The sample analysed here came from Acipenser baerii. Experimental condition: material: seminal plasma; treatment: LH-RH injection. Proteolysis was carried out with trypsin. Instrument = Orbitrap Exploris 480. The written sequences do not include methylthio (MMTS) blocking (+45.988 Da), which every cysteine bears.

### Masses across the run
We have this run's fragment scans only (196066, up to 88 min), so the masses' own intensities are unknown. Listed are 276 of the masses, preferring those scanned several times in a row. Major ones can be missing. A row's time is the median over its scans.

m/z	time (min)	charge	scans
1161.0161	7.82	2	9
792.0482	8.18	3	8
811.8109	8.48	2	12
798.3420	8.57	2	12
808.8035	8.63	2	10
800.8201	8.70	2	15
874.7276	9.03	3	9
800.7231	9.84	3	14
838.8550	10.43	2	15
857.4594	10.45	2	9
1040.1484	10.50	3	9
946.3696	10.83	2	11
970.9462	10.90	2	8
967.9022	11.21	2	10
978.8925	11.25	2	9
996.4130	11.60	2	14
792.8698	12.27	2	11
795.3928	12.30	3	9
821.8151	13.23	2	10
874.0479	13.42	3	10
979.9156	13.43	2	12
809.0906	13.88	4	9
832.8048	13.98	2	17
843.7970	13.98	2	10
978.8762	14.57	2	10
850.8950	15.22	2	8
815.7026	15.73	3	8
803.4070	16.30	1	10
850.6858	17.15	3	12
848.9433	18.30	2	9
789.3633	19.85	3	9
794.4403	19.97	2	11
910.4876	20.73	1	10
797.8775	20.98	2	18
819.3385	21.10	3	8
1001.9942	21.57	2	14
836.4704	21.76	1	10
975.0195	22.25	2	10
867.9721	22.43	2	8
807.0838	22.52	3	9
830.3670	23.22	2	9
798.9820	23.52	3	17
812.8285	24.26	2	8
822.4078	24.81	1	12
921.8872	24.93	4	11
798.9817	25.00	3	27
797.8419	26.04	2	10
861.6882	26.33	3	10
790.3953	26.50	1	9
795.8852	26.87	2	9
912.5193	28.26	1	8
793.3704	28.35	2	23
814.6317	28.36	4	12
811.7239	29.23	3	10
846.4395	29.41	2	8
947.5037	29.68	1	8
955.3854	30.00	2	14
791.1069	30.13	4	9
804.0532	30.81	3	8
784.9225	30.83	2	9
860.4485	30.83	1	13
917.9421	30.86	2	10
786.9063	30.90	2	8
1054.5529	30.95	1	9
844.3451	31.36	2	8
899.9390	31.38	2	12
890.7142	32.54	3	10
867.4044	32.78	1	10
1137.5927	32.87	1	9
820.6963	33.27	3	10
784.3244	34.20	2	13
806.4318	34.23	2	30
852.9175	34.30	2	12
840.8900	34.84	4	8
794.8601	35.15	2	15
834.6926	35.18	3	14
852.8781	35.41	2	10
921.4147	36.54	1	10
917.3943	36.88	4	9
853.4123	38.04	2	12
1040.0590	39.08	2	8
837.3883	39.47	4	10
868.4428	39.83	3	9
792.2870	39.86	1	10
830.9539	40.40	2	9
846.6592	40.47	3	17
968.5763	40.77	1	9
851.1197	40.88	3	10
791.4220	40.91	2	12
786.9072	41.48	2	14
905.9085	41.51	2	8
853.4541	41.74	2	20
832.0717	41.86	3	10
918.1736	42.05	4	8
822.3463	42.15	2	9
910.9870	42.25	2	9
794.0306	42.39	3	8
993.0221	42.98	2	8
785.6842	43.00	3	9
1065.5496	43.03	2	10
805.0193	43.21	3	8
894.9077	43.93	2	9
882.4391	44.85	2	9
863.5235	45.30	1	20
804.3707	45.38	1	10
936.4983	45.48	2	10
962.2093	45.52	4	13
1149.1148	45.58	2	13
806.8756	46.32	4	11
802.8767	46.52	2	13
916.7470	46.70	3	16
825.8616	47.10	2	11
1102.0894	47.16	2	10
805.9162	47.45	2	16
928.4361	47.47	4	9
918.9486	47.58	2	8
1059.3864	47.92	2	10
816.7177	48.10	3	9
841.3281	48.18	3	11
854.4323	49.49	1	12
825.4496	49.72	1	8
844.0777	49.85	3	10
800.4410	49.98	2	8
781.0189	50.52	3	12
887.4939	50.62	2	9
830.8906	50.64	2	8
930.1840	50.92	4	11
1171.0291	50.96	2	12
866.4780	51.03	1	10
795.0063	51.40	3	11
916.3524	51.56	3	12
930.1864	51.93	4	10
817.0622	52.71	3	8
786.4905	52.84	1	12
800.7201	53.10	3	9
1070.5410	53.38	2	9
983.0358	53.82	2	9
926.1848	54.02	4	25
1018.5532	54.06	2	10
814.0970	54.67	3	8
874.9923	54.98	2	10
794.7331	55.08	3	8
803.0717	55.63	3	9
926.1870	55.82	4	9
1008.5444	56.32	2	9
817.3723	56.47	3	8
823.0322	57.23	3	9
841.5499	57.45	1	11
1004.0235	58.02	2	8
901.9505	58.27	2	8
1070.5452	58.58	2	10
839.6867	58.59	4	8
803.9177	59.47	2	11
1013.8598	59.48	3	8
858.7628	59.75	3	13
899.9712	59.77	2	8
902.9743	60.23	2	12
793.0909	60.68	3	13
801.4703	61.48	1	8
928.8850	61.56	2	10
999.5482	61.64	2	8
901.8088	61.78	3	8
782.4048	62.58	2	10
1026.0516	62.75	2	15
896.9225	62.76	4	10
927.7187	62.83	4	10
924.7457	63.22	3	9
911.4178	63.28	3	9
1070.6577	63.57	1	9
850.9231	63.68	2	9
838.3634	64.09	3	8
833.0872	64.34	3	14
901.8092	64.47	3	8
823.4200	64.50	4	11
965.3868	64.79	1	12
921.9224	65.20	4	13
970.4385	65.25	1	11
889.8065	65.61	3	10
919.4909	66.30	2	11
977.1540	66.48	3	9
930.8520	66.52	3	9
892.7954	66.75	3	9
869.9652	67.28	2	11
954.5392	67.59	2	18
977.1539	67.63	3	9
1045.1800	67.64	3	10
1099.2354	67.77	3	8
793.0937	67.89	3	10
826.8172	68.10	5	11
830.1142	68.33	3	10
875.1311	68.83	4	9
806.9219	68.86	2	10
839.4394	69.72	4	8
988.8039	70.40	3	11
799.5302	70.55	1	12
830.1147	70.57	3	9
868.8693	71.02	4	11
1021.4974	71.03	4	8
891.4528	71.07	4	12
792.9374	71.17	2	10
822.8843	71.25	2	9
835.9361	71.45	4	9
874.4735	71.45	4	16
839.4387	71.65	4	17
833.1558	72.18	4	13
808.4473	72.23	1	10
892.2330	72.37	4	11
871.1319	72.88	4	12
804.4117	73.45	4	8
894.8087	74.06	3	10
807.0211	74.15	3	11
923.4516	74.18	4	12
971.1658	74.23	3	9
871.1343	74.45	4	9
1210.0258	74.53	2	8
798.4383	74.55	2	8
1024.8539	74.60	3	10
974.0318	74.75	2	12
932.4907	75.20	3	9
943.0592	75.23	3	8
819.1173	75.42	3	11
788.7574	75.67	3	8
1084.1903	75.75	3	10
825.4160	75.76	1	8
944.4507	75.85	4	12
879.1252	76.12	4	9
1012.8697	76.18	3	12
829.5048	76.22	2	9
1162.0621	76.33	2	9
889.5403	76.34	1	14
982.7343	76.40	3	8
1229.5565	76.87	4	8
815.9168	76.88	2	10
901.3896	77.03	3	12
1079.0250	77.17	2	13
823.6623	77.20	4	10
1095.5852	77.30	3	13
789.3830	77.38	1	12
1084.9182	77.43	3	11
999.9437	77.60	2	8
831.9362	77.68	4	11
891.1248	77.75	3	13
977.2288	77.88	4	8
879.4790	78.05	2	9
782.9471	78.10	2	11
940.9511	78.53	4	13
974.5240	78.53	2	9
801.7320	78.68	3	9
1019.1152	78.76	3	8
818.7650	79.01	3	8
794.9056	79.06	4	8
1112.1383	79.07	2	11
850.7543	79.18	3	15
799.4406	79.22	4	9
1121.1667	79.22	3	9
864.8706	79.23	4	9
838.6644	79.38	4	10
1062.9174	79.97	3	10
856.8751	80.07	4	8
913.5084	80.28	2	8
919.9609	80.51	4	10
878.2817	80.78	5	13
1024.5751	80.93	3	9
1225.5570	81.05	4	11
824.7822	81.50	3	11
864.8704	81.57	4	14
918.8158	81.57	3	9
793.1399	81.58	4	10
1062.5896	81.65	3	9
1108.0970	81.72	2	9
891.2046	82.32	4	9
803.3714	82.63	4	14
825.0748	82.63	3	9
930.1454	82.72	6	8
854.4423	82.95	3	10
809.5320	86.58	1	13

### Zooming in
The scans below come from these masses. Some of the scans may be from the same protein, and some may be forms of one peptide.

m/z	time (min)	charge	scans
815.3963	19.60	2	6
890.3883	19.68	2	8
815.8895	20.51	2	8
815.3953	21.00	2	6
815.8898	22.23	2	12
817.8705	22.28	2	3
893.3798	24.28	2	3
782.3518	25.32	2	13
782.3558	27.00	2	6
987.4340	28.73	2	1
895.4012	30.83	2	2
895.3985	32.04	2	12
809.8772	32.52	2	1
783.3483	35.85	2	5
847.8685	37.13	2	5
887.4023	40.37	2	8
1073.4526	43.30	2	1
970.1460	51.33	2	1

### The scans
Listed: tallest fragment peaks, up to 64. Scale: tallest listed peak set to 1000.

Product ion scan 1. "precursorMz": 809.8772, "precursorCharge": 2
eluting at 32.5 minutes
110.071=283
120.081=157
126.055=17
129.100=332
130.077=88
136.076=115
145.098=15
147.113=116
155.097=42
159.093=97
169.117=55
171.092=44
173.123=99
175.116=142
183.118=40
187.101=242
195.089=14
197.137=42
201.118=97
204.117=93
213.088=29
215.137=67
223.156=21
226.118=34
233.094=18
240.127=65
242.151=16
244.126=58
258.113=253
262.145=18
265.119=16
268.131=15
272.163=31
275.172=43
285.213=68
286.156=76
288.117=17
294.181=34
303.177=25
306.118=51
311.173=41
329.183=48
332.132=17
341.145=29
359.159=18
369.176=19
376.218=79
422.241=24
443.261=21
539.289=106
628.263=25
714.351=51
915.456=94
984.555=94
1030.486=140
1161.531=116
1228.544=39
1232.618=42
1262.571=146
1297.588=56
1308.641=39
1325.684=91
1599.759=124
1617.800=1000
Annotated peaks:
m/z 147.113: y1 +K
m/z 275.172: y3 +AG
m/z 376.218: y4 +T
m/z 539.289: y5 +Y
m/z 915.456: y9
m/z 1030.486: y10 +D
m/z 1161.531: y11 +M
m/z 1262.571: y12 +T
m/z 258.113: b3 +ADA
m/z 272.163: internal AVT
m/z 136.076: imm(Y)
Best match: ADAVTMDGGYVYTAGK
ID confidence: 0.99

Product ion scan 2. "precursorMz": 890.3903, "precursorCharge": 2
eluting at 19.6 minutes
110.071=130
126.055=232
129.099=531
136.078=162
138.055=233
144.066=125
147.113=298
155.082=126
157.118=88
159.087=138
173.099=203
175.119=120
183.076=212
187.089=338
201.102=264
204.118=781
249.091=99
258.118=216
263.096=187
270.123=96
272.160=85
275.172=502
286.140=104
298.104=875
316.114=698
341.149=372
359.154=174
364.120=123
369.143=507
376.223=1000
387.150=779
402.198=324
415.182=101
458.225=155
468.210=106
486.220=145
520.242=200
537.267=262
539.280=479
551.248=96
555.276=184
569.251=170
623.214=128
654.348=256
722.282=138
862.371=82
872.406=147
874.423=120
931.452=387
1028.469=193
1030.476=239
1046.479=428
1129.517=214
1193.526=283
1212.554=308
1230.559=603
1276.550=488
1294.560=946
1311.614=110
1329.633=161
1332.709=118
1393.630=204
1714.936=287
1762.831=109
Compared with scan 1, the neutral mass is about 161.03 Da heavier. The peaks in common include scan 1's y1, y3, y4, y5 and y10.
Annotated peaks:
m/z 147.113: y1 +K
m/z 275.172: y3 +AG
m/z 376.223: y4 +T
m/z 539.280: y5 +Y
m/z 458.225: y9^2
m/z 1030.476: y10 +D
m/z 1193.526: y11 +M[+31.9898]
m/z 1294.560: y12 +T
m/z 1393.630: y13 +V
m/z 316.114: b3 +EAD
m/z 387.150: b4 +A
m/z 486.220: b5 +V
m/z 1276.550: y12-18
m/z 183.076: b2-18
m/z 298.104: b3-18
m/z 369.143: b4-18
m/z 468.210: b5-18
m/z 569.251: b6-18
m/z 359.154: a4
m/z 272.160: internal AVT
m/z 286.140: internal DAV
m/z 136.078: imm(Y)
Best match: EADAVTM[+31.9898]DGGYVYTAGK
ID confidence: 0.90

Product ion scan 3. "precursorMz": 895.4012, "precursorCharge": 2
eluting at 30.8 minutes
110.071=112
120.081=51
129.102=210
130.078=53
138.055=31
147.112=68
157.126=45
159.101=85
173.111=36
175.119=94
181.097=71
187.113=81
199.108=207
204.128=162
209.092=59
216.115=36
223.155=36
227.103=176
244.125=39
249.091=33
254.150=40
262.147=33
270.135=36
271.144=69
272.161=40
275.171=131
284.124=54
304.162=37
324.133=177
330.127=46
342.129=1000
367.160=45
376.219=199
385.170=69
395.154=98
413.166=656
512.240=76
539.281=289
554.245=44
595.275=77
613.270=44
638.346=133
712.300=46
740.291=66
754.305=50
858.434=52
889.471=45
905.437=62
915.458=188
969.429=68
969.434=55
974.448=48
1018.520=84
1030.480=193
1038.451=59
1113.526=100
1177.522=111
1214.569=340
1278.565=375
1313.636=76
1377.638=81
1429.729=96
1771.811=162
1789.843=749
Against scan 2, this peptide measures about 10.02 Da heavier. The peaks in common include scan 2's y1, y3, y4, y5 and y10.
Annotated peaks:
m/z 147.112: y1 +K
m/z 275.171: y3 +AG
m/z 376.219: y4 +T
m/z 539.281: y5 +Y
m/z 638.346: y6 +V
m/z 858.434: y8 +GY
m/z 915.458: y9 +G
m/z 1030.480: y10 +D
m/z 1177.522: y11 +M[+15.9949]
m/z 1278.565: y12 +T
m/z 1377.638: y13 +V
m/z 227.103: b2 +[+26.0157]-EA
m/z 342.129: b3 +D
m/z 413.166: b4 +A
m/z 512.240: b5 +V
m/z 129.102: y1-18
m/z 1113.526: y11-64
m/z 1214.569: y12-64
m/z 1313.636: y13-64
m/z 209.092: b2-18
m/z 395.154: b4-18
m/z 595.275: b6-18
m/z 199.108: a2
m/z 385.170: a4
m/z 249.091: internal TM[+15.9949]
m/z 254.150: internal AVT-18
m/z 272.161: internal AVT
Best match: [+26.0157]-EADAVTM[+15.9949]DGGYVYTAGK
ID confidence: 0.90

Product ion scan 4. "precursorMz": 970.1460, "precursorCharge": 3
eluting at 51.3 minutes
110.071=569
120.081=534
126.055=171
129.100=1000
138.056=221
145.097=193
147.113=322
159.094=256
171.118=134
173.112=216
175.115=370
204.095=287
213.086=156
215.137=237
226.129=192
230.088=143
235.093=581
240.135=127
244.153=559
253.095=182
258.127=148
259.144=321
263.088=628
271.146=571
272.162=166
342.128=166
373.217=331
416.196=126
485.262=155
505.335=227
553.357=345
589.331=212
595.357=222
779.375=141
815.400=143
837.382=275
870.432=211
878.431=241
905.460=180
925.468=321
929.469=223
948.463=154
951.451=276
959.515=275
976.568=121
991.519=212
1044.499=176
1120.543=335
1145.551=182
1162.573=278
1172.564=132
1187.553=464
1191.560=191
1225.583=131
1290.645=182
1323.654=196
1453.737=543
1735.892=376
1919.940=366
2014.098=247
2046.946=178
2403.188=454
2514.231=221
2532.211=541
Annotated peaks:
m/z 147.113: y1 +K
m/z 929.469: y9
m/z 1044.499: y10 +D
m/z 1191.560: y11 +F
m/z 1290.645: y12 +V
m/z 815.400: y15^2 +HTT
m/z 2403.188: y23
m/z 2532.211: y24 +E
m/z 263.088: b2 +CL
m/z 870.432: y16-18^2
m/z 2514.231: y24-18
m/z 235.093: a2
m/z 110.071: imm(H)
m/z 120.081: imm(F)
Best match: CLIEGGDVAFVKHTTVFDNTEGGNIPK as its M+1 isotope
ID confidence: 0.90

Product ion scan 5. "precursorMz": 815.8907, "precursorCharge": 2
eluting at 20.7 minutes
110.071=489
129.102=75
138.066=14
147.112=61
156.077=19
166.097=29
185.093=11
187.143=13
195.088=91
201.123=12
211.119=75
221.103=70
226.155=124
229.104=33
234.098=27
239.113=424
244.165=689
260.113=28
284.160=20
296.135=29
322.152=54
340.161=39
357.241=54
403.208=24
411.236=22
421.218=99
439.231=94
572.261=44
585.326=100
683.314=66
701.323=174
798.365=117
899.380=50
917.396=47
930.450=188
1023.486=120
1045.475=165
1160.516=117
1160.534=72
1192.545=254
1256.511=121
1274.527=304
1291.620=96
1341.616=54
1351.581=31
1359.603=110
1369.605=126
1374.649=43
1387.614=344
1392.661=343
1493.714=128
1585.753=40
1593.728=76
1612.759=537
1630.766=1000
Annotated peaks:
m/z 147.112: y1 +K
m/z 244.165: y2 +P
m/z 930.450: y9
m/z 1045.475: y10 +D
m/z 1192.545: y11 +F
m/z 1291.620: y12 +V
m/z 1392.661: y13 +T
m/z 1493.714: y14 +T
m/z 239.113: b2 +HT
m/z 340.161: b3 +T
m/z 439.231: b4 +V
m/z 701.323: b6 +FD
m/z 917.396: b8 +N[+0.9840]T
m/z 1274.527: b12
m/z 1387.614: b13 +I
m/z 129.102: y1-18
m/z 226.155: y2-18
m/z 1374.649: y13-18
m/z 221.103: b2-18
m/z 322.152: b3-18
m/z 421.218: b4-18
m/z 683.314: b6-18
m/z 899.380: b8-18
m/z 1256.511: b12-18
m/z 1369.605: b13-18
m/z 211.119: a2
m/z 411.236: a4
m/z 1630.766: precursor
m/z 201.123: internal TV
m/z 110.071: imm(H)
Best match: HTTVFDN[+0.9840]TEGGNIPK
ID confidence: 0.90

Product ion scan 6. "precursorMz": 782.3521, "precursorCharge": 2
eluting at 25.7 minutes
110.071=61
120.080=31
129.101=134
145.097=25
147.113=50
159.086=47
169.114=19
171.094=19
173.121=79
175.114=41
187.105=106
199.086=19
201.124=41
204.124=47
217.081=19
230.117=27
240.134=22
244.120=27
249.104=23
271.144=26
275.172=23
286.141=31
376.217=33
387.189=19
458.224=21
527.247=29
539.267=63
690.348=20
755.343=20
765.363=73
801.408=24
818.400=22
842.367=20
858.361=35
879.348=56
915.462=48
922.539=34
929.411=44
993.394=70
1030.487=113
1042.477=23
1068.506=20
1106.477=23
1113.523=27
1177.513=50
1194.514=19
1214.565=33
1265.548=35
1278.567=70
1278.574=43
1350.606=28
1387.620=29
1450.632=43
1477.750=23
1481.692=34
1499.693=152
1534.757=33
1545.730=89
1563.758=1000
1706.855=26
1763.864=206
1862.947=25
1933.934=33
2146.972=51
Against scan 1, this peptide measures about 55.05 Da lighter. Recurring here: scan 1's y1, y3, y4, y9 and y10.
Annotated peaks:
m/z 147.113: y1 +K
m/z 275.172: y3 +AG
m/z 376.217: y4 +T
m/z 801.408: y7 +YVY
m/z 915.462: y9 +GG
m/z 458.224: y9^2
m/z 1030.487: y10 +D
m/z 1177.513: y11 +M[+15.9949]
m/z 1278.567: y12 +T
m/z 286.141: b3 +DAV
m/z 387.189: b4 +T
m/z 129.101: y1-18
m/z 187.105: y2-17
m/z 1113.523: y11-64
m/z 1214.565: y12-64
Best match: DAVTM[+15.9949]DGGYVYTAGK
ID confidence: 0.99

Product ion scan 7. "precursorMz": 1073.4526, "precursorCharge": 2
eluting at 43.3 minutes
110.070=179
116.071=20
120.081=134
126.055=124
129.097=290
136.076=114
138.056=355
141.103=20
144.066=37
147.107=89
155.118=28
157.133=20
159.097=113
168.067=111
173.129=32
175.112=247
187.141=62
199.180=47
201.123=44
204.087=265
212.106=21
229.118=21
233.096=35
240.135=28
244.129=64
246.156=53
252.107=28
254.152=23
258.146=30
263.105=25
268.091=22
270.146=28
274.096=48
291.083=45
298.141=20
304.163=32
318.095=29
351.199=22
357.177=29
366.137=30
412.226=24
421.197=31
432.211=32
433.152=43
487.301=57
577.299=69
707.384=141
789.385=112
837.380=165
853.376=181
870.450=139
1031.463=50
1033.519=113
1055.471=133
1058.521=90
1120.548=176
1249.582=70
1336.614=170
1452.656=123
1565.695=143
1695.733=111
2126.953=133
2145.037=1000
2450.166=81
Annotated peaks:
m/z 487.301: y5
m/z 707.384: y7 +GY
m/z 870.450: y8 +Y
m/z 1033.519: y9 +Y
m/z 1120.548: y10 +S
m/z 1249.582: y11 +E
m/z 1336.614: y12 +S
m/z 1565.695: y14 +ND
m/z 136.076: imm(Y)
Best match: SKCSENDSESYYGYAGALR
ID confidence: 0.90

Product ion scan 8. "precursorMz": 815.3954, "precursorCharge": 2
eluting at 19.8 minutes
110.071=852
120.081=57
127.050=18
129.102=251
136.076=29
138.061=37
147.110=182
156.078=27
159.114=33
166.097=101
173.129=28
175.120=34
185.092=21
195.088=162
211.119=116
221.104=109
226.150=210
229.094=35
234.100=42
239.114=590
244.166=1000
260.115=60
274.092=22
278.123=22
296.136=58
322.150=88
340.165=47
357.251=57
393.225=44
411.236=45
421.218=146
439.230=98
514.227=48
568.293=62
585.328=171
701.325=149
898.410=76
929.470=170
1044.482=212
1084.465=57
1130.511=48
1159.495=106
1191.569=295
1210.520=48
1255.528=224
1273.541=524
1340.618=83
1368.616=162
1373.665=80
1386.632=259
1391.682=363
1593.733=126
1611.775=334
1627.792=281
Compared with scan 5, this peptide measures about 0.99 Da lighter. Recurring here: that scan's b2, b3, b4, b6 and y2. Moved by the same mass: that scan's b12 to 1273.541, b13 to 1386.632, y9 to 929.470, y10 to 1044.482, y11 to 1191.569.
Annotated peaks:
m/z 244.166: y2 +PK
m/z 357.251: y3 +I
m/z 585.328: y6 +GGN
m/z 929.470: y9 +NTE
m/z 1044.482: y10 +D
m/z 1191.569: y11 +F
m/z 1391.682: y13 +TV
m/z 239.114: b2 +HT
m/z 340.165: b3 +T
m/z 439.230: b4 +V
m/z 701.325: b6 +FD
m/z 1159.495: b11
m/z 1273.541: b12 +N
m/z 1386.632: b13 +I
m/z 129.102: y1-18
m/z 1373.665: y13-18
m/z 221.104: b2-18
m/z 322.150: b3-18
m/z 421.218: b4-18
m/z 568.293: b5-18
m/z 898.410: b8-18
m/z 514.227: b9-18^2
m/z 1084.465: b10-18
m/z 1255.528: b12-18
m/z 1368.616: b13-18
m/z 211.119: a2
m/z 411.236: a4
m/z 229.094: internal GGN
m/z 110.071: imm(H)
m/z 120.081: imm(F)
Best match: HTTVFDNTEGGNIPK
ID confidence: 0.99

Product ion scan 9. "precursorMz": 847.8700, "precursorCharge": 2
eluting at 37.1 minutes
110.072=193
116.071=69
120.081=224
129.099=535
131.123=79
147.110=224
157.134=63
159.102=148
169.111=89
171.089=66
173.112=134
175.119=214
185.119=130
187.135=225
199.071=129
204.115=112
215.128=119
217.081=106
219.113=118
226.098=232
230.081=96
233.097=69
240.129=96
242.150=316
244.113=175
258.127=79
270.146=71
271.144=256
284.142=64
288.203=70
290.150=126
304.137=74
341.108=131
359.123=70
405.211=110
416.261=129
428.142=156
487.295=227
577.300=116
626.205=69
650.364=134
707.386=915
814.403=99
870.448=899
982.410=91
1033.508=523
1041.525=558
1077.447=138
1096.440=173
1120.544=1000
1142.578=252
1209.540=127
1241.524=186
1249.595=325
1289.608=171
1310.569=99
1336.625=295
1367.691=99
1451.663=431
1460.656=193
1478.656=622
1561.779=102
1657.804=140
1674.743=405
Relative to scan 7, this peptide measures about 451.17 Da lighter. Recurring here: scan 7's y5, y7, y8, y9, y10, y11 and y12.
Annotated peaks:
m/z 175.119: y1 +R
m/z 288.203: y2 +L
m/z 416.261: y4 +GA
m/z 487.295: y5 +A
m/z 650.364: y6 +Y
m/z 707.386: y7 +G
m/z 870.448: y8 +Y
m/z 1033.508: y9 +Y
m/z 1120.544: y10 +S
m/z 1249.595: y11 +E
m/z 1336.625: y12 +S
m/z 1451.663: y13 +D
m/z 359.123: b3 +END
m/z 341.108: b3-18
m/z 428.142: b4-18
m/z 199.071: internal SE-18
m/z 217.081: internal SE
m/z 242.150: internal GAL
Best match: ENDSESYYGYAGALR
ID confidence: 0.99

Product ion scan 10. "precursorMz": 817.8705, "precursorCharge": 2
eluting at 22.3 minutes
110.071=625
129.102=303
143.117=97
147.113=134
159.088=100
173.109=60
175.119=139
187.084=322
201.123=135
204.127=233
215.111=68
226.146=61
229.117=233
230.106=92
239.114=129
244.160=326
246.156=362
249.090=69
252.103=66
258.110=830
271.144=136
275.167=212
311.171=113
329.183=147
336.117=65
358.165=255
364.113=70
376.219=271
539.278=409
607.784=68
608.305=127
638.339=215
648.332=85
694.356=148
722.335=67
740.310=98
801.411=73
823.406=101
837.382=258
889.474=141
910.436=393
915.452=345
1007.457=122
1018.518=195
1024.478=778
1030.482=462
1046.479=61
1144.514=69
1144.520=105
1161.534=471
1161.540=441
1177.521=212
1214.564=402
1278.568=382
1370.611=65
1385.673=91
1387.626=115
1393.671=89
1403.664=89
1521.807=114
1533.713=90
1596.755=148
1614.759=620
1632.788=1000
Relative to scan 1, the neutral mass is about 15.99 Da heavier. The peaks in common include scan 1's b3, y1, y3, y4, y5, y9 and y10. Moved by the same mass: that scan's y11 to 1177.521, y12 to 1278.568.
Annotated peaks:
m/z 147.113: y1 +K
m/z 275.167: y3 +AG
m/z 376.219: y4 +T
m/z 539.278: y5 +Y
m/z 638.339: y6 +V
m/z 801.411: y7 +Y
m/z 915.452: y9 +GG
m/z 1030.482: y10 +D
m/z 1177.521: y11 +M[+15.9949]
m/z 1278.568: y12 +T
m/z 258.110: b3 +ADA
m/z 129.102: y1-18
m/z 1214.564: y12-64
Best match: ADAVTM[+15.9949]DGGYVYTAGK
ID confidence: 0.99

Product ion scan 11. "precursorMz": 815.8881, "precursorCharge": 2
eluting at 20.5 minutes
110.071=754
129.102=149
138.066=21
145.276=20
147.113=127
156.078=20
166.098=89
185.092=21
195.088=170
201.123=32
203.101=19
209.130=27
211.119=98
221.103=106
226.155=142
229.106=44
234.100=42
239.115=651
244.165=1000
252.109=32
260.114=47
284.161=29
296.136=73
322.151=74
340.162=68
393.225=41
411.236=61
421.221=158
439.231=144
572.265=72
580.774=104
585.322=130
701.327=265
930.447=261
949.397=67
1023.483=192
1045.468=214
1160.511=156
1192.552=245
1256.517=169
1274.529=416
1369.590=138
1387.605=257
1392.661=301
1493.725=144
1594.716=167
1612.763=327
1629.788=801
The same precursor as scan 5 and at about the same time. A modification may sit on another residue here, which would move the fragments between the two sites. Recurring here: that scan's b12, b13, y1, y2, y9, y11, y13 and y14.
Annotated peaks:
m/z 147.113: y1 +K
m/z 244.165: y2 +P
m/z 930.447: y9
m/z 1192.552: y11 +FD
m/z 1392.661: y13 +TV
m/z 1493.725: y14 +T
m/z 239.115: b2 +HT
m/z 340.162: b3 +T
m/z 439.231: b4 +V
m/z 701.327: b6 +FD
m/z 1045.468: b9 +NTE
m/z 1274.529: b12 +GGN[+0.9840]
m/z 1387.605: b13 +I
m/z 129.102: y1-18
m/z 226.155: y2-18
m/z 221.103: b2-18
m/z 322.151: b3-18
m/z 421.221: b4-18
m/z 1256.517: b12-18
m/z 1369.590: b13-18
m/z 211.119: a2
m/z 411.236: a4
m/z 185.092: internal TT-18
m/z 201.123: internal TV
m/z 203.101: internal TT
m/z 110.071: imm(H)
Best match: HTTVFDNTEGGN[+0.9840]IPK
ID confidence: 0.90
Runners-up: HTTVFDN[+0.9840]TEGGNIPK (prob. 0.05)
Positional isomers that this scan does not fully resolve.

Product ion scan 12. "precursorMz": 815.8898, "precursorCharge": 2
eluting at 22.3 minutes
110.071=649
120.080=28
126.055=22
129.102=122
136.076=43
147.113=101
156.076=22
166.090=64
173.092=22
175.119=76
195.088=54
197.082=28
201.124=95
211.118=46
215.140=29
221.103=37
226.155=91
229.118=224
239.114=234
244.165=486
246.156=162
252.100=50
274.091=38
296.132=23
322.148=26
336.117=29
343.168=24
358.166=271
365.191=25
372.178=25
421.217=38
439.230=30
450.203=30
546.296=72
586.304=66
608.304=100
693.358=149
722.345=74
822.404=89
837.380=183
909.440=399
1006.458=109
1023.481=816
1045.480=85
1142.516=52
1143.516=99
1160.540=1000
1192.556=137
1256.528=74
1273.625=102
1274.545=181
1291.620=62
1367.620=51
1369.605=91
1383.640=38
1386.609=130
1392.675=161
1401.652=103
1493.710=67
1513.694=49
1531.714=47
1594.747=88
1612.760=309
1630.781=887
The same precursor as scan 5, but 2 min later. A modification may sit on another residue here, which would move the fragments between the two sites. Shared peaks include that scan's b4, y1, y2, y10, y11, y12, y13 and y14.
Annotated peaks:
m/z 147.113: y1 +K
m/z 244.165: y2 +P
m/z 1045.480: y10
m/z 1192.556: y11 +F
m/z 1291.620: y12 +V
m/z 1392.675: y13 +T
m/z 1493.710: y14 +T
m/z 239.114: b2 +HT
m/z 439.230: b4 +TV
m/z 586.304: b5 +F
m/z 129.102: y1-18
m/z 226.155: y2-18
m/z 221.103: b2-18
m/z 322.148: b3-18
m/z 421.217: b4-18
m/z 450.203: b8-17^2
m/z 1256.528: b12-18
m/z 1369.605: b13-18
m/z 211.118: a2
m/z 1630.781: precursor
m/z 110.071: imm(H)
m/z 120.080: imm(F)
Best match: HTTVFDNTEGGN[+0.9840]IPK
ID confidence: 0.60
Runners-up: HTTVFDN[+0.9840]TEGGNIPK (prob. 0.35)
Positional isomers that this scan does not fully resolve.

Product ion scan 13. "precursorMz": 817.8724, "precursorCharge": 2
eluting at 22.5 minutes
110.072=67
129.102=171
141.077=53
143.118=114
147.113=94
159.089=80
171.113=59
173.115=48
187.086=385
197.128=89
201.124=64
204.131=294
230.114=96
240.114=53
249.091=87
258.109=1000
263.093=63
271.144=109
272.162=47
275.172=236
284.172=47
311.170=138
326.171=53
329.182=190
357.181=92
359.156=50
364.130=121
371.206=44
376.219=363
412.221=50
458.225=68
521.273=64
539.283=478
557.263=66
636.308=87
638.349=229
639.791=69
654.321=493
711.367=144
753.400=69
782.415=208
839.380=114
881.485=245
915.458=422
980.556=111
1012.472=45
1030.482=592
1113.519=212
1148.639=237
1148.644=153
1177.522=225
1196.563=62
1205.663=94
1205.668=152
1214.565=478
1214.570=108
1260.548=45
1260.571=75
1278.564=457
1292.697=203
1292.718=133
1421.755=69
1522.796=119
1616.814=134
The same precursor as scan 10 and at about the same time. Recurring here: scan 10's y3, y4, y5, y6, y9, y10, y11 and y12.
Annotated peaks:
m/z 147.113: y1 +K
m/z 204.131: y2 +G
m/z 275.172: y3 +A
m/z 376.219: y4 +T
m/z 539.283: y5 +Y
m/z 638.349: y6 +V
m/z 915.458: y9 +GGY
m/z 1030.482: y10 +D
m/z 1177.522: y11 +M[+15.9949]
m/z 1278.564: y12 +T
m/z 639.791: y12^2
m/z 258.109: b3 +ADA
m/z 357.181: b4 +V
m/z 458.225: b5 +T
m/z 129.102: y1-18
m/z 521.273: y5-18
m/z 1012.472: y10-18
m/z 1113.519: y11-64
m/z 1214.570: y12-64
m/z 1260.548: y12-18
m/z 230.114: a3
m/z 329.182: a4
m/z 143.118: internal AV-28
m/z 171.113: internal AV
m/z 201.124: internal VT
m/z 249.091: internal TM[+15.9949]
m/z 272.162: internal AVT
Best match: ADAVTM[+15.9949]DGGYVYTAGK
ID confidence: 0.99

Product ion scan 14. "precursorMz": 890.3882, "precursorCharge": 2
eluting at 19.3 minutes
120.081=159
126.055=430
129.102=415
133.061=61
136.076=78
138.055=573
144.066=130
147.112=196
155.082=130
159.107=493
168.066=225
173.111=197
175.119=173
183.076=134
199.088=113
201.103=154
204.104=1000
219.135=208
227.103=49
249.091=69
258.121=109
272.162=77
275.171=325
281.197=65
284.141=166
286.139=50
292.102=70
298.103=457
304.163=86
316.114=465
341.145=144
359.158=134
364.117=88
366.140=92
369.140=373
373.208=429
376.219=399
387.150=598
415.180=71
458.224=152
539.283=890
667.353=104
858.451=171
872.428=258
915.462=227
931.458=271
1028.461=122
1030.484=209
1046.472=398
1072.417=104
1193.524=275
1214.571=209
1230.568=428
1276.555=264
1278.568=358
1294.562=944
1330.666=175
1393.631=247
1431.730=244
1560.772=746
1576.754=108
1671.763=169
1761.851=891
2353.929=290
The same precursor as scan 2 and at about the same time. Shared peaks include scan 2's y1, y3, y4, y5, y10, y11, y12 and y13.
Annotated peaks:
m/z 147.112: y1 +K
m/z 275.171: y3 +AG
m/z 376.219: y4 +T
m/z 539.283: y5 +Y
m/z 915.462: y9
m/z 1030.484: y10 +D
m/z 1193.524: y11 +M[+31.9898]
m/z 1294.562: y12 +T
m/z 1393.631: y13 +V
m/z 316.114: b3 +EAD
m/z 387.150: b4 +A
m/z 129.102: y1-18
m/z 1276.555: y12-18
m/z 183.076: b2-18
m/z 298.103: b3-18
m/z 369.140: b4-18
m/z 359.158: a4
m/z 272.162: internal AVT
m/z 286.139: internal DAV
m/z 136.076: imm(Y)
Best match: EADAVTM[+31.9898]DGGYVYTAGK
ID confidence: 0.90

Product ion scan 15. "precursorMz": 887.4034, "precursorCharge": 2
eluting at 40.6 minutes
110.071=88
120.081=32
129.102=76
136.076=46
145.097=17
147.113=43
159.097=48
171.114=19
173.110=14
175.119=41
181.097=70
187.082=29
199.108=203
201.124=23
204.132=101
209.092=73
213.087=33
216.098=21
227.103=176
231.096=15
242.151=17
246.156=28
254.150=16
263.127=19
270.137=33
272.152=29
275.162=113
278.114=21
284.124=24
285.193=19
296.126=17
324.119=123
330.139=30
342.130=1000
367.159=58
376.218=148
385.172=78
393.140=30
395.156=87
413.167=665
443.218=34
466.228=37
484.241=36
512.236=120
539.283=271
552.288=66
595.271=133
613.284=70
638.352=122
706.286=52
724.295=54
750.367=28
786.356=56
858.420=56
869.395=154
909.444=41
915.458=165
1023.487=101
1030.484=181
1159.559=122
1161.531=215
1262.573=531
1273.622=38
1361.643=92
Relative to scan 3, the neutral mass is about 16.00 Da lighter. Shared peaks include scan 3's b4, b5, y1, y4, y5, y6, y9 and y10. Shifted by that mass: that scan's y11 to 1161.531, y12 to 1262.573, y13 to 1361.643.
Annotated peaks:
m/z 147.113: y1 +K
m/z 204.132: y2 +G
m/z 376.218: y4 +TA
m/z 539.283: y5 +Y
m/z 638.352: y6 +V
m/z 915.458: y9 +GGY
m/z 1030.484: y10 +D
m/z 1161.531: y11 +M
m/z 1262.573: y12 +T
m/z 1361.643: y13 +V
m/z 227.103: b2 +[+26.0157]-EA
m/z 342.130: b3 +D
m/z 413.167: b4 +A
m/z 512.236: b5 +V
m/z 613.284: b6 +T
m/z 129.102: y1-18
m/z 209.092: b2-18
m/z 324.119: b3-18
m/z 395.156: b4-18
m/z 595.271: b6-18
m/z 199.108: a2
m/z 385.172: a4
m/z 484.241: a5
m/z 171.114: internal AV
m/z 201.124: internal VT
m/z 278.114: internal GGY
m/z 393.140: internal DGGY
m/z 136.076: imm(Y)
Best match: [+26.0157]-EADAVTMDGGYVYTAGK
ID confidence: 0.90

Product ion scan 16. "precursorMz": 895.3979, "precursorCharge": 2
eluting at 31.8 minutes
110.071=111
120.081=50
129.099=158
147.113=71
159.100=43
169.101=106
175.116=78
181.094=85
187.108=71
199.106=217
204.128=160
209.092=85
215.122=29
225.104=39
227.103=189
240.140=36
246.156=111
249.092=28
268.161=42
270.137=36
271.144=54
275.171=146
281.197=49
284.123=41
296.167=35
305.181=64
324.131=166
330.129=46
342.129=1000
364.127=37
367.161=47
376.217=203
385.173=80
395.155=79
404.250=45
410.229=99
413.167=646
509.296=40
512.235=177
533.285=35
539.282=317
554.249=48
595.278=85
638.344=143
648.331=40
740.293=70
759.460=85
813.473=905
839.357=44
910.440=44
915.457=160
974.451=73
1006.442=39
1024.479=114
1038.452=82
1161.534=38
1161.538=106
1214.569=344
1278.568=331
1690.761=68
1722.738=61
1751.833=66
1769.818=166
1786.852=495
The same precursor as scan 3. Shared peaks include that scan's b4, b5, y1, y3, y4, y5, y9 and y12.
Annotated peaks:
m/z 147.113: y1 +K
m/z 275.171: y3 +AG
m/z 376.217: y4 +T
m/z 539.282: y5 +Y
m/z 915.457: y9
m/z 1278.568: y12 +TM[+15.9949]D
m/z 227.103: b2 +[+26.0157]-EA
m/z 342.129: b3 +D
m/z 413.167: b4 +A
m/z 512.235: b5 +V
m/z 187.108: y2-17
m/z 1214.569: y12-64
m/z 209.092: b2-18
m/z 395.155: b4-18
m/z 595.278: b6-18
m/z 199.106: a2
m/z 385.173: a4
m/z 249.092: internal TM[+15.9949]
Best match: [+26.0157]-EADAVTM[+15.9949]DGGYVYTAGK
ID confidence: 0.90

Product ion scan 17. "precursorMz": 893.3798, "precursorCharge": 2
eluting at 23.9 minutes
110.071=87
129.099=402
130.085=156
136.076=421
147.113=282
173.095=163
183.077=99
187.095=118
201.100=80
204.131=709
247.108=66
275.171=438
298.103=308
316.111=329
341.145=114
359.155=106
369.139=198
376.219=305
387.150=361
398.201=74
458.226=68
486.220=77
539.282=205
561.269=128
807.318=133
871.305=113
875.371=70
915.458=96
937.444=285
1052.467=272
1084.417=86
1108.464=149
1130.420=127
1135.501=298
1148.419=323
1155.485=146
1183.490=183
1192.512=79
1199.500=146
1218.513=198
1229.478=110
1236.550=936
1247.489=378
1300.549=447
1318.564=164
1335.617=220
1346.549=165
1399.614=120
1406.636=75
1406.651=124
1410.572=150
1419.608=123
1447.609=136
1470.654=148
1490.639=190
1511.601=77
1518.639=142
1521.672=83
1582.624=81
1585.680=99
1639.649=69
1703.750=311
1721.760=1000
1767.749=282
Against scan 16, this peptide measures about 4.04 Da lighter. The peaks in common include scan 16's y1, y3, y4, y5 and y9.
Annotated peaks:
m/z 147.113: y1 +K
m/z 204.131: y2 +G
m/z 275.171: y3 +A
m/z 376.219: y4 +T
m/z 539.282: y5 +Y
m/z 915.458: y9
m/z 458.226: y9^2
m/z 1052.467: y10 +D[+21.9819]
m/z 1199.500: y11 +M[+15.9949]
m/z 1300.549: y12 +T
m/z 1399.614: y13 +V
m/z 1470.654: y14 +A
m/z 1585.680: y15 +D
m/z 316.111: b3 +EAD
m/z 387.150: b4 +A
m/z 486.220: b5 +V
m/z 871.305: b8 +TM[+15.9949]D[+21.9819]
m/z 1148.419: b11 +GGY
m/z 1247.489: b12 +V
m/z 1511.601: b14 +YT
m/z 1582.624: b15 +A
m/z 1639.649: b16 +G
m/z 130.085: y1-17
m/z 1135.501: y11-64
m/z 1236.550: y12-64
m/z 1335.617: y13-64
m/z 1406.651: y14-64
m/z 1521.672: y15-64
m/z 183.077: b2-18
m/z 298.103: b3-18
m/z 369.139: b4-18
m/z 807.318: b8-64
m/z 1084.417: b11-64
m/z 1130.420: b11-18
m/z 1183.490: b12-64
m/z 1229.478: b12-18
m/z 1346.549: b13-64
m/z 1518.639: b15-64
m/z 173.095: a2
m/z 359.155: a4
m/z 136.076: imm(Y)
Best match: EADAVTM[+15.9949]DGGYVYTAGK, carrying a sodium ion in place of a proton (+21.982 Da) at an undetermined site
ID confidence: 0.90

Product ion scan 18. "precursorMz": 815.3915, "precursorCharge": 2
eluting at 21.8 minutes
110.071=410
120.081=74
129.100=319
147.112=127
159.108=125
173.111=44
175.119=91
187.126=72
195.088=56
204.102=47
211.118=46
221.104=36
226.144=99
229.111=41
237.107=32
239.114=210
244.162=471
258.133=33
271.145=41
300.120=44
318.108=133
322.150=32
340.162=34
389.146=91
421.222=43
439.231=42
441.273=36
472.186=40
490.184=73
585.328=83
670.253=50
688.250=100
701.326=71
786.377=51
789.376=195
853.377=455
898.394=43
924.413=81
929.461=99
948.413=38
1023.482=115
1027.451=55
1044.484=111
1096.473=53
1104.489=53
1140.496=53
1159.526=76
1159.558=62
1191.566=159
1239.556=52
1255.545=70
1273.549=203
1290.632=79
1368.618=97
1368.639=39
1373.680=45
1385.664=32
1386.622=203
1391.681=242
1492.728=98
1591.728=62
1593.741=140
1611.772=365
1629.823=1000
The same precursor as scan 8, but 2 min later. Shared peaks include that scan's b12, b13, y2, y6, y9, y10, y11 and y13.
Annotated peaks:
m/z 147.112: y1 +K
m/z 244.162: y2 +P
m/z 585.328: y6
m/z 929.461: y9 +NTE
m/z 1044.484: y10 +D
m/z 1191.566: y11 +F
m/z 1290.632: y12 +V
m/z 1391.681: y13 +T
m/z 1492.728: y14 +T
m/z 239.114: b2 +HT
m/z 340.162: b3 +T
m/z 439.231: b4 +V
m/z 701.326: b6 +FD
m/z 1273.549: b12
m/z 1386.622: b13 +I
m/z 1373.680: y13-18
m/z 221.104: b2-18
m/z 322.150: b3-18
m/z 421.222: b4-18
m/z 898.394: b8-18
m/z 1027.451: b9-18
m/z 1255.545: b12-18
m/z 1368.618: b13-18
m/z 211.118: a2
m/z 110.071: imm(H)
m/z 120.081: imm(F)
Best match: HTTVFDNTEGGNIPK
ID confidence: 0.99

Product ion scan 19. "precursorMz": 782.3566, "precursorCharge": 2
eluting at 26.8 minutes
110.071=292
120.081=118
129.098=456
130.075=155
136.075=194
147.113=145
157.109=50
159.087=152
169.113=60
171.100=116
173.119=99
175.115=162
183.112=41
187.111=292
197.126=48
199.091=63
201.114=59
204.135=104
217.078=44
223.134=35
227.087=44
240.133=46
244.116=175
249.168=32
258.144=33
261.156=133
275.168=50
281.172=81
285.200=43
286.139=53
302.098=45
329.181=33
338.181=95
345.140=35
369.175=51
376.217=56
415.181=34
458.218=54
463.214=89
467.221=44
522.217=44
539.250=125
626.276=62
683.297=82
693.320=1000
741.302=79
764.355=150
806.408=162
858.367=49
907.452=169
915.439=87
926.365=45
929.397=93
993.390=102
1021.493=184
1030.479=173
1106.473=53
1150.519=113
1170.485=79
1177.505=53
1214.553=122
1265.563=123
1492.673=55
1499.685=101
The same precursor as scan 6. Shared peaks include that scan's b3, y1, y3, y4, y10 and y11.
Annotated peaks:
m/z 147.113: y1 +K
m/z 204.135: y2 +G
m/z 275.168: y3 +A
m/z 376.217: y4 +T
m/z 1030.479: y10
m/z 1177.505: y11 +M[+15.9949]
m/z 286.139: b3 +DAV
m/z 926.365: b9
m/z 187.111: y2-17
m/z 369.175: b4-18
m/z 1170.485: b11-18
m/z 258.144: a3
m/z 136.075: imm(Y)
Best match: DAVTM[+15.9949]DGGYVYTAGK
ID confidence: 0.99

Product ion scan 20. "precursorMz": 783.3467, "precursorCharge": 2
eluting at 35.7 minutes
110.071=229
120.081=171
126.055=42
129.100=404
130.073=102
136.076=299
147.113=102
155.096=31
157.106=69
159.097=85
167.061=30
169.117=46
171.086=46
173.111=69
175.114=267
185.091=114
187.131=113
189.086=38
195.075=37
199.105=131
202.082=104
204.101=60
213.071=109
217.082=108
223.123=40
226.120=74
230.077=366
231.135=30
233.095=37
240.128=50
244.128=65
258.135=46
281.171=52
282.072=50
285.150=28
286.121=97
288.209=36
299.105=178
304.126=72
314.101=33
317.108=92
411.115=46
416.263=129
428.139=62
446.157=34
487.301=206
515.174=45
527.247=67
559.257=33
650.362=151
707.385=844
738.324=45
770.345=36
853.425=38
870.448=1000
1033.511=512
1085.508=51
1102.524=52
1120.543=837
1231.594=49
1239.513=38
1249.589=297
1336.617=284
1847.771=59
Against scan 9, this peptide measures about 129.05 Da lighter. Recurring here: that scan's y5, y6, y7, y8, y9, y10, y11 and y12. Moved by the same mass: that scan's b3 to 230.077 (b2 here).
Annotated peaks:
m/z 416.263: y4
m/z 487.301: y5 +A
m/z 650.362: y6 +Y
m/z 707.385: y7 +G
m/z 870.448: y8 +Y
m/z 1033.511: y9 +Y
m/z 1120.543: y10 +S
m/z 1249.589: y11 +E
m/z 1336.617: y12 +S
m/z 230.077: b2 +ND
m/z 317.108: b3 +S
m/z 446.157: b4 +E
m/z 853.425: y8-17
m/z 1102.524: y10-18
m/z 428.139: b4-18
m/z 515.174: b5-18
m/z 202.082: a2
m/z 189.086: internal SE-28
m/z 217.082: internal SE
m/z 136.076: imm(Y)
Best match: NDSESYYGYAGALR
ID confidence: 0.99

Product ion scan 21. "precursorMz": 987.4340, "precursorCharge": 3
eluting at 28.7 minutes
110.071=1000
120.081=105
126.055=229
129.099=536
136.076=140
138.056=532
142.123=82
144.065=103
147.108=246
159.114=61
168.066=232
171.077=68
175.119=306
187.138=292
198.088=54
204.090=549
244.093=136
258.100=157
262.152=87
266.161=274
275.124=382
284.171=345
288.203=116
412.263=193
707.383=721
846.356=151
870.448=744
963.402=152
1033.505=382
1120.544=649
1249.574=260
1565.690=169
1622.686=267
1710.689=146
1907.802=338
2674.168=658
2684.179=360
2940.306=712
Annotated peaks:
m/z 175.119: y1 +R
m/z 288.203: y2 +L
m/z 707.383: y7
m/z 870.448: y8 +Y
m/z 1033.505: y9 +Y
m/z 1120.544: y10 +S
m/z 1249.574: y11 +E
m/z 1565.690: y14 +NDS
m/z 136.076: imm(Y)
Best match: RVTIGGDDSKCSENDSESYYGYAGALR as its M+1 isotope
ID confidence: 0.90

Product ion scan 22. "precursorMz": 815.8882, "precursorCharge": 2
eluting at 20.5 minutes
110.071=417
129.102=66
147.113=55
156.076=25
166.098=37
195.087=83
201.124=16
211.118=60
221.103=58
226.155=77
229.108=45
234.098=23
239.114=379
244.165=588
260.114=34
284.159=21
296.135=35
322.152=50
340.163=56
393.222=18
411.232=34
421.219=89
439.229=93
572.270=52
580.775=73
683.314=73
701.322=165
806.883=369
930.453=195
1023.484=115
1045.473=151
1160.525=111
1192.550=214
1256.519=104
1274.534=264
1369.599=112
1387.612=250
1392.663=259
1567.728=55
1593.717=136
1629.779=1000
The same precursor as scan 11 and at about the same time. The peaks in common include scan 11's b6, b12, b13, y1, y2, y9, y11 and y13.
Annotated peaks:
m/z 147.113: y1 +K
m/z 244.165: y2 +P
m/z 930.453: y9
m/z 1192.550: y11 +FD
m/z 1392.663: y13 +TV
m/z 239.114: b2 +HT
m/z 340.163: b3 +T
m/z 439.229: b4 +V
m/z 701.322: b6 +FD
m/z 1274.534: b12
m/z 1387.612: b13 +I
m/z 129.102: y1-18
m/z 226.155: y2-18
m/z 221.103: b2-18
m/z 322.152: b3-18
m/z 421.219: b4-18
m/z 683.314: b6-18
m/z 1256.519: b12-18
m/z 1369.599: b13-18
m/z 211.118: a2
m/z 411.232: a4
m/z 806.883: precursor-18^2
m/z 201.124: internal TV
m/z 110.071: imm(H)
Best match: HTTVFDNTEGGN[+0.9840]IPK
ID confidence: 0.70
Runners-up: HTTVFDN[+0.9840]TEGGNIPK (prob. 0.20)
Positional isomers that this scan does not fully resolve.

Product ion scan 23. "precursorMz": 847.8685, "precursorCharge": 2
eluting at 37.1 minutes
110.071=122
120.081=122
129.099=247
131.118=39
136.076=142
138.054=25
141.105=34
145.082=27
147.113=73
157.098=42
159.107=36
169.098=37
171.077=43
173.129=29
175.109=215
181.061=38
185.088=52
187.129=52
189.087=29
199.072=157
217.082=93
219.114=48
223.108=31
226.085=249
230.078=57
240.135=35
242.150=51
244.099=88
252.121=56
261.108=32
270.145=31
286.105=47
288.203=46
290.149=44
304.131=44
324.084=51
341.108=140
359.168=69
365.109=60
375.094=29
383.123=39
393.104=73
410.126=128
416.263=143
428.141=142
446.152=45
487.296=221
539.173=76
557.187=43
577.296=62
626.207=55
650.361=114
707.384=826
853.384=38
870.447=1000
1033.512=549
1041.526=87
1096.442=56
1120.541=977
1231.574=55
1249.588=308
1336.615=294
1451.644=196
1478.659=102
The same precursor as scan 9 and at about the same time. Shared peaks include that scan's y6, y7, y8, y9, y10, y11, y12 and y13.
Annotated peaks:
m/z 288.203: y2 +LR
m/z 416.263: y4 +GA
m/z 487.296: y5 +A
m/z 650.361: y6 +Y
m/z 707.384: y7 +G
m/z 870.447: y8 +Y
m/z 1033.512: y9 +Y
m/z 1120.541: y10 +S
m/z 1249.588: y11 +E
m/z 1336.615: y12 +S
m/z 1451.644: y13 +D
m/z 446.152: b4
m/z 1231.574: y11-18
m/z 226.085: b2-18
m/z 341.108: b3-18
m/z 428.141: b4-18
m/z 557.187: b5-18
m/z 189.087: internal SE-28
m/z 199.072: internal SE-18
m/z 217.082: internal SE
m/z 230.078: internal ND
m/z 242.150: internal GAL
m/z 136.076: imm(Y)
Best match: ENDSESYYGYAGALR
ID confidence: 0.99

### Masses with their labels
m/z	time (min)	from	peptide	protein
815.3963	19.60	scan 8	HTTVFDNTEGGNIPK	Transferrin-like domain-containing protein (A0A662YXR3)
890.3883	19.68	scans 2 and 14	EADAVTM[+31.9898]DGGYVYTAGK	Transferrin-like domain-containing protein (A0A662YXR3)
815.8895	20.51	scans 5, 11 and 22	HTTVFDNTEGGN[+0.9840]IPK (site uncertain)	Transferrin-like domain-containing protein (A0A662YXR3)
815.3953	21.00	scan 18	HTTVFDNTEGGNIPK	Transferrin-like domain-containing protein (A0A662YXR3)
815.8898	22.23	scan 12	HTTVFDNTEGGN[+0.9840]IPK (site uncertain)	Transferrin-like domain-containing protein (A0A662YXR3)
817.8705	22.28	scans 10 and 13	ADAVTM[+15.9949]DGGYVYTAGK	Transferrin-like domain-containing protein (A0A662YXR3)
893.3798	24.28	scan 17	EADAVTM[+15.9949]DGGYVYTAGK with a sodium ion in place of a proton (+21.982 Da) (unlocalised)	Transferrin-like domain-containing protein (A0A662YXR3)
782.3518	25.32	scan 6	DAVTM[+15.9949]DGGYVYTAGK	Transferrin-like domain-containing protein (A0A662YXR3)
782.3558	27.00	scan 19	DAVTM[+15.9949]DGGYVYTAGK	Transferrin-like domain-containing protein (A0A662YXR3)
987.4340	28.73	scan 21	RVTIGGDDSKCSENDSESYYGYAGALR as its M+1 isotope	Transferrin-like domain-containing protein (A0A662YXR3)
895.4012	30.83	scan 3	[+26.0157]-EADAVTM[+15.9949]DGGYVYTAGK	Transferrin-like domain-containing protein (A0A662YXR3)
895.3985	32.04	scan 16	[+26.0157]-EADAVTM[+15.9949]DGGYVYTAGK	Transferrin-like domain-containing protein (A0A662YXR3)
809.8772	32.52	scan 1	ADAVTMDGGYVYTAGK	Transferrin-like domain-containing protein (A0A662YXR3)
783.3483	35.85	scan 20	NDSESYYGYAGALR	Transferrin-like domain-containing protein (A0A662YXR3)
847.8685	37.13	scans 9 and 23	ENDSESYYGYAGALR	Transferrin-like domain-containing protein (A0A662YXR3)
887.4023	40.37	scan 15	[+26.0157]-EADAVTMDGGYVYTAGK	Transferrin-like domain-containing protein (A0A662YXR3)
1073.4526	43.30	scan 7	SKCSENDSESYYGYAGALR	Transferrin-like domain-containing protein (A0A662YXR3)
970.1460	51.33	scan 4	CLIEGGDVAFVKHTTVFDNTEGGNIPK as its M+1 isotope	Transferrin-like domain-containing protein (A0A662YXR3)

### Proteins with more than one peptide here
- Scans 1, 2, 3, 4, 5, 6, 7, 8, 9, 10, 11, 12, 13, 14, 15, 16, 17, 18, 19, 20, 21, 22 and 23: 9 peptides of Transferrin-like domain-containing protein (EOD39_7237, A0A662YXR3, Acipenser ruthenus). These scans cover residues 395-411 and 536-589 of its 734 residues.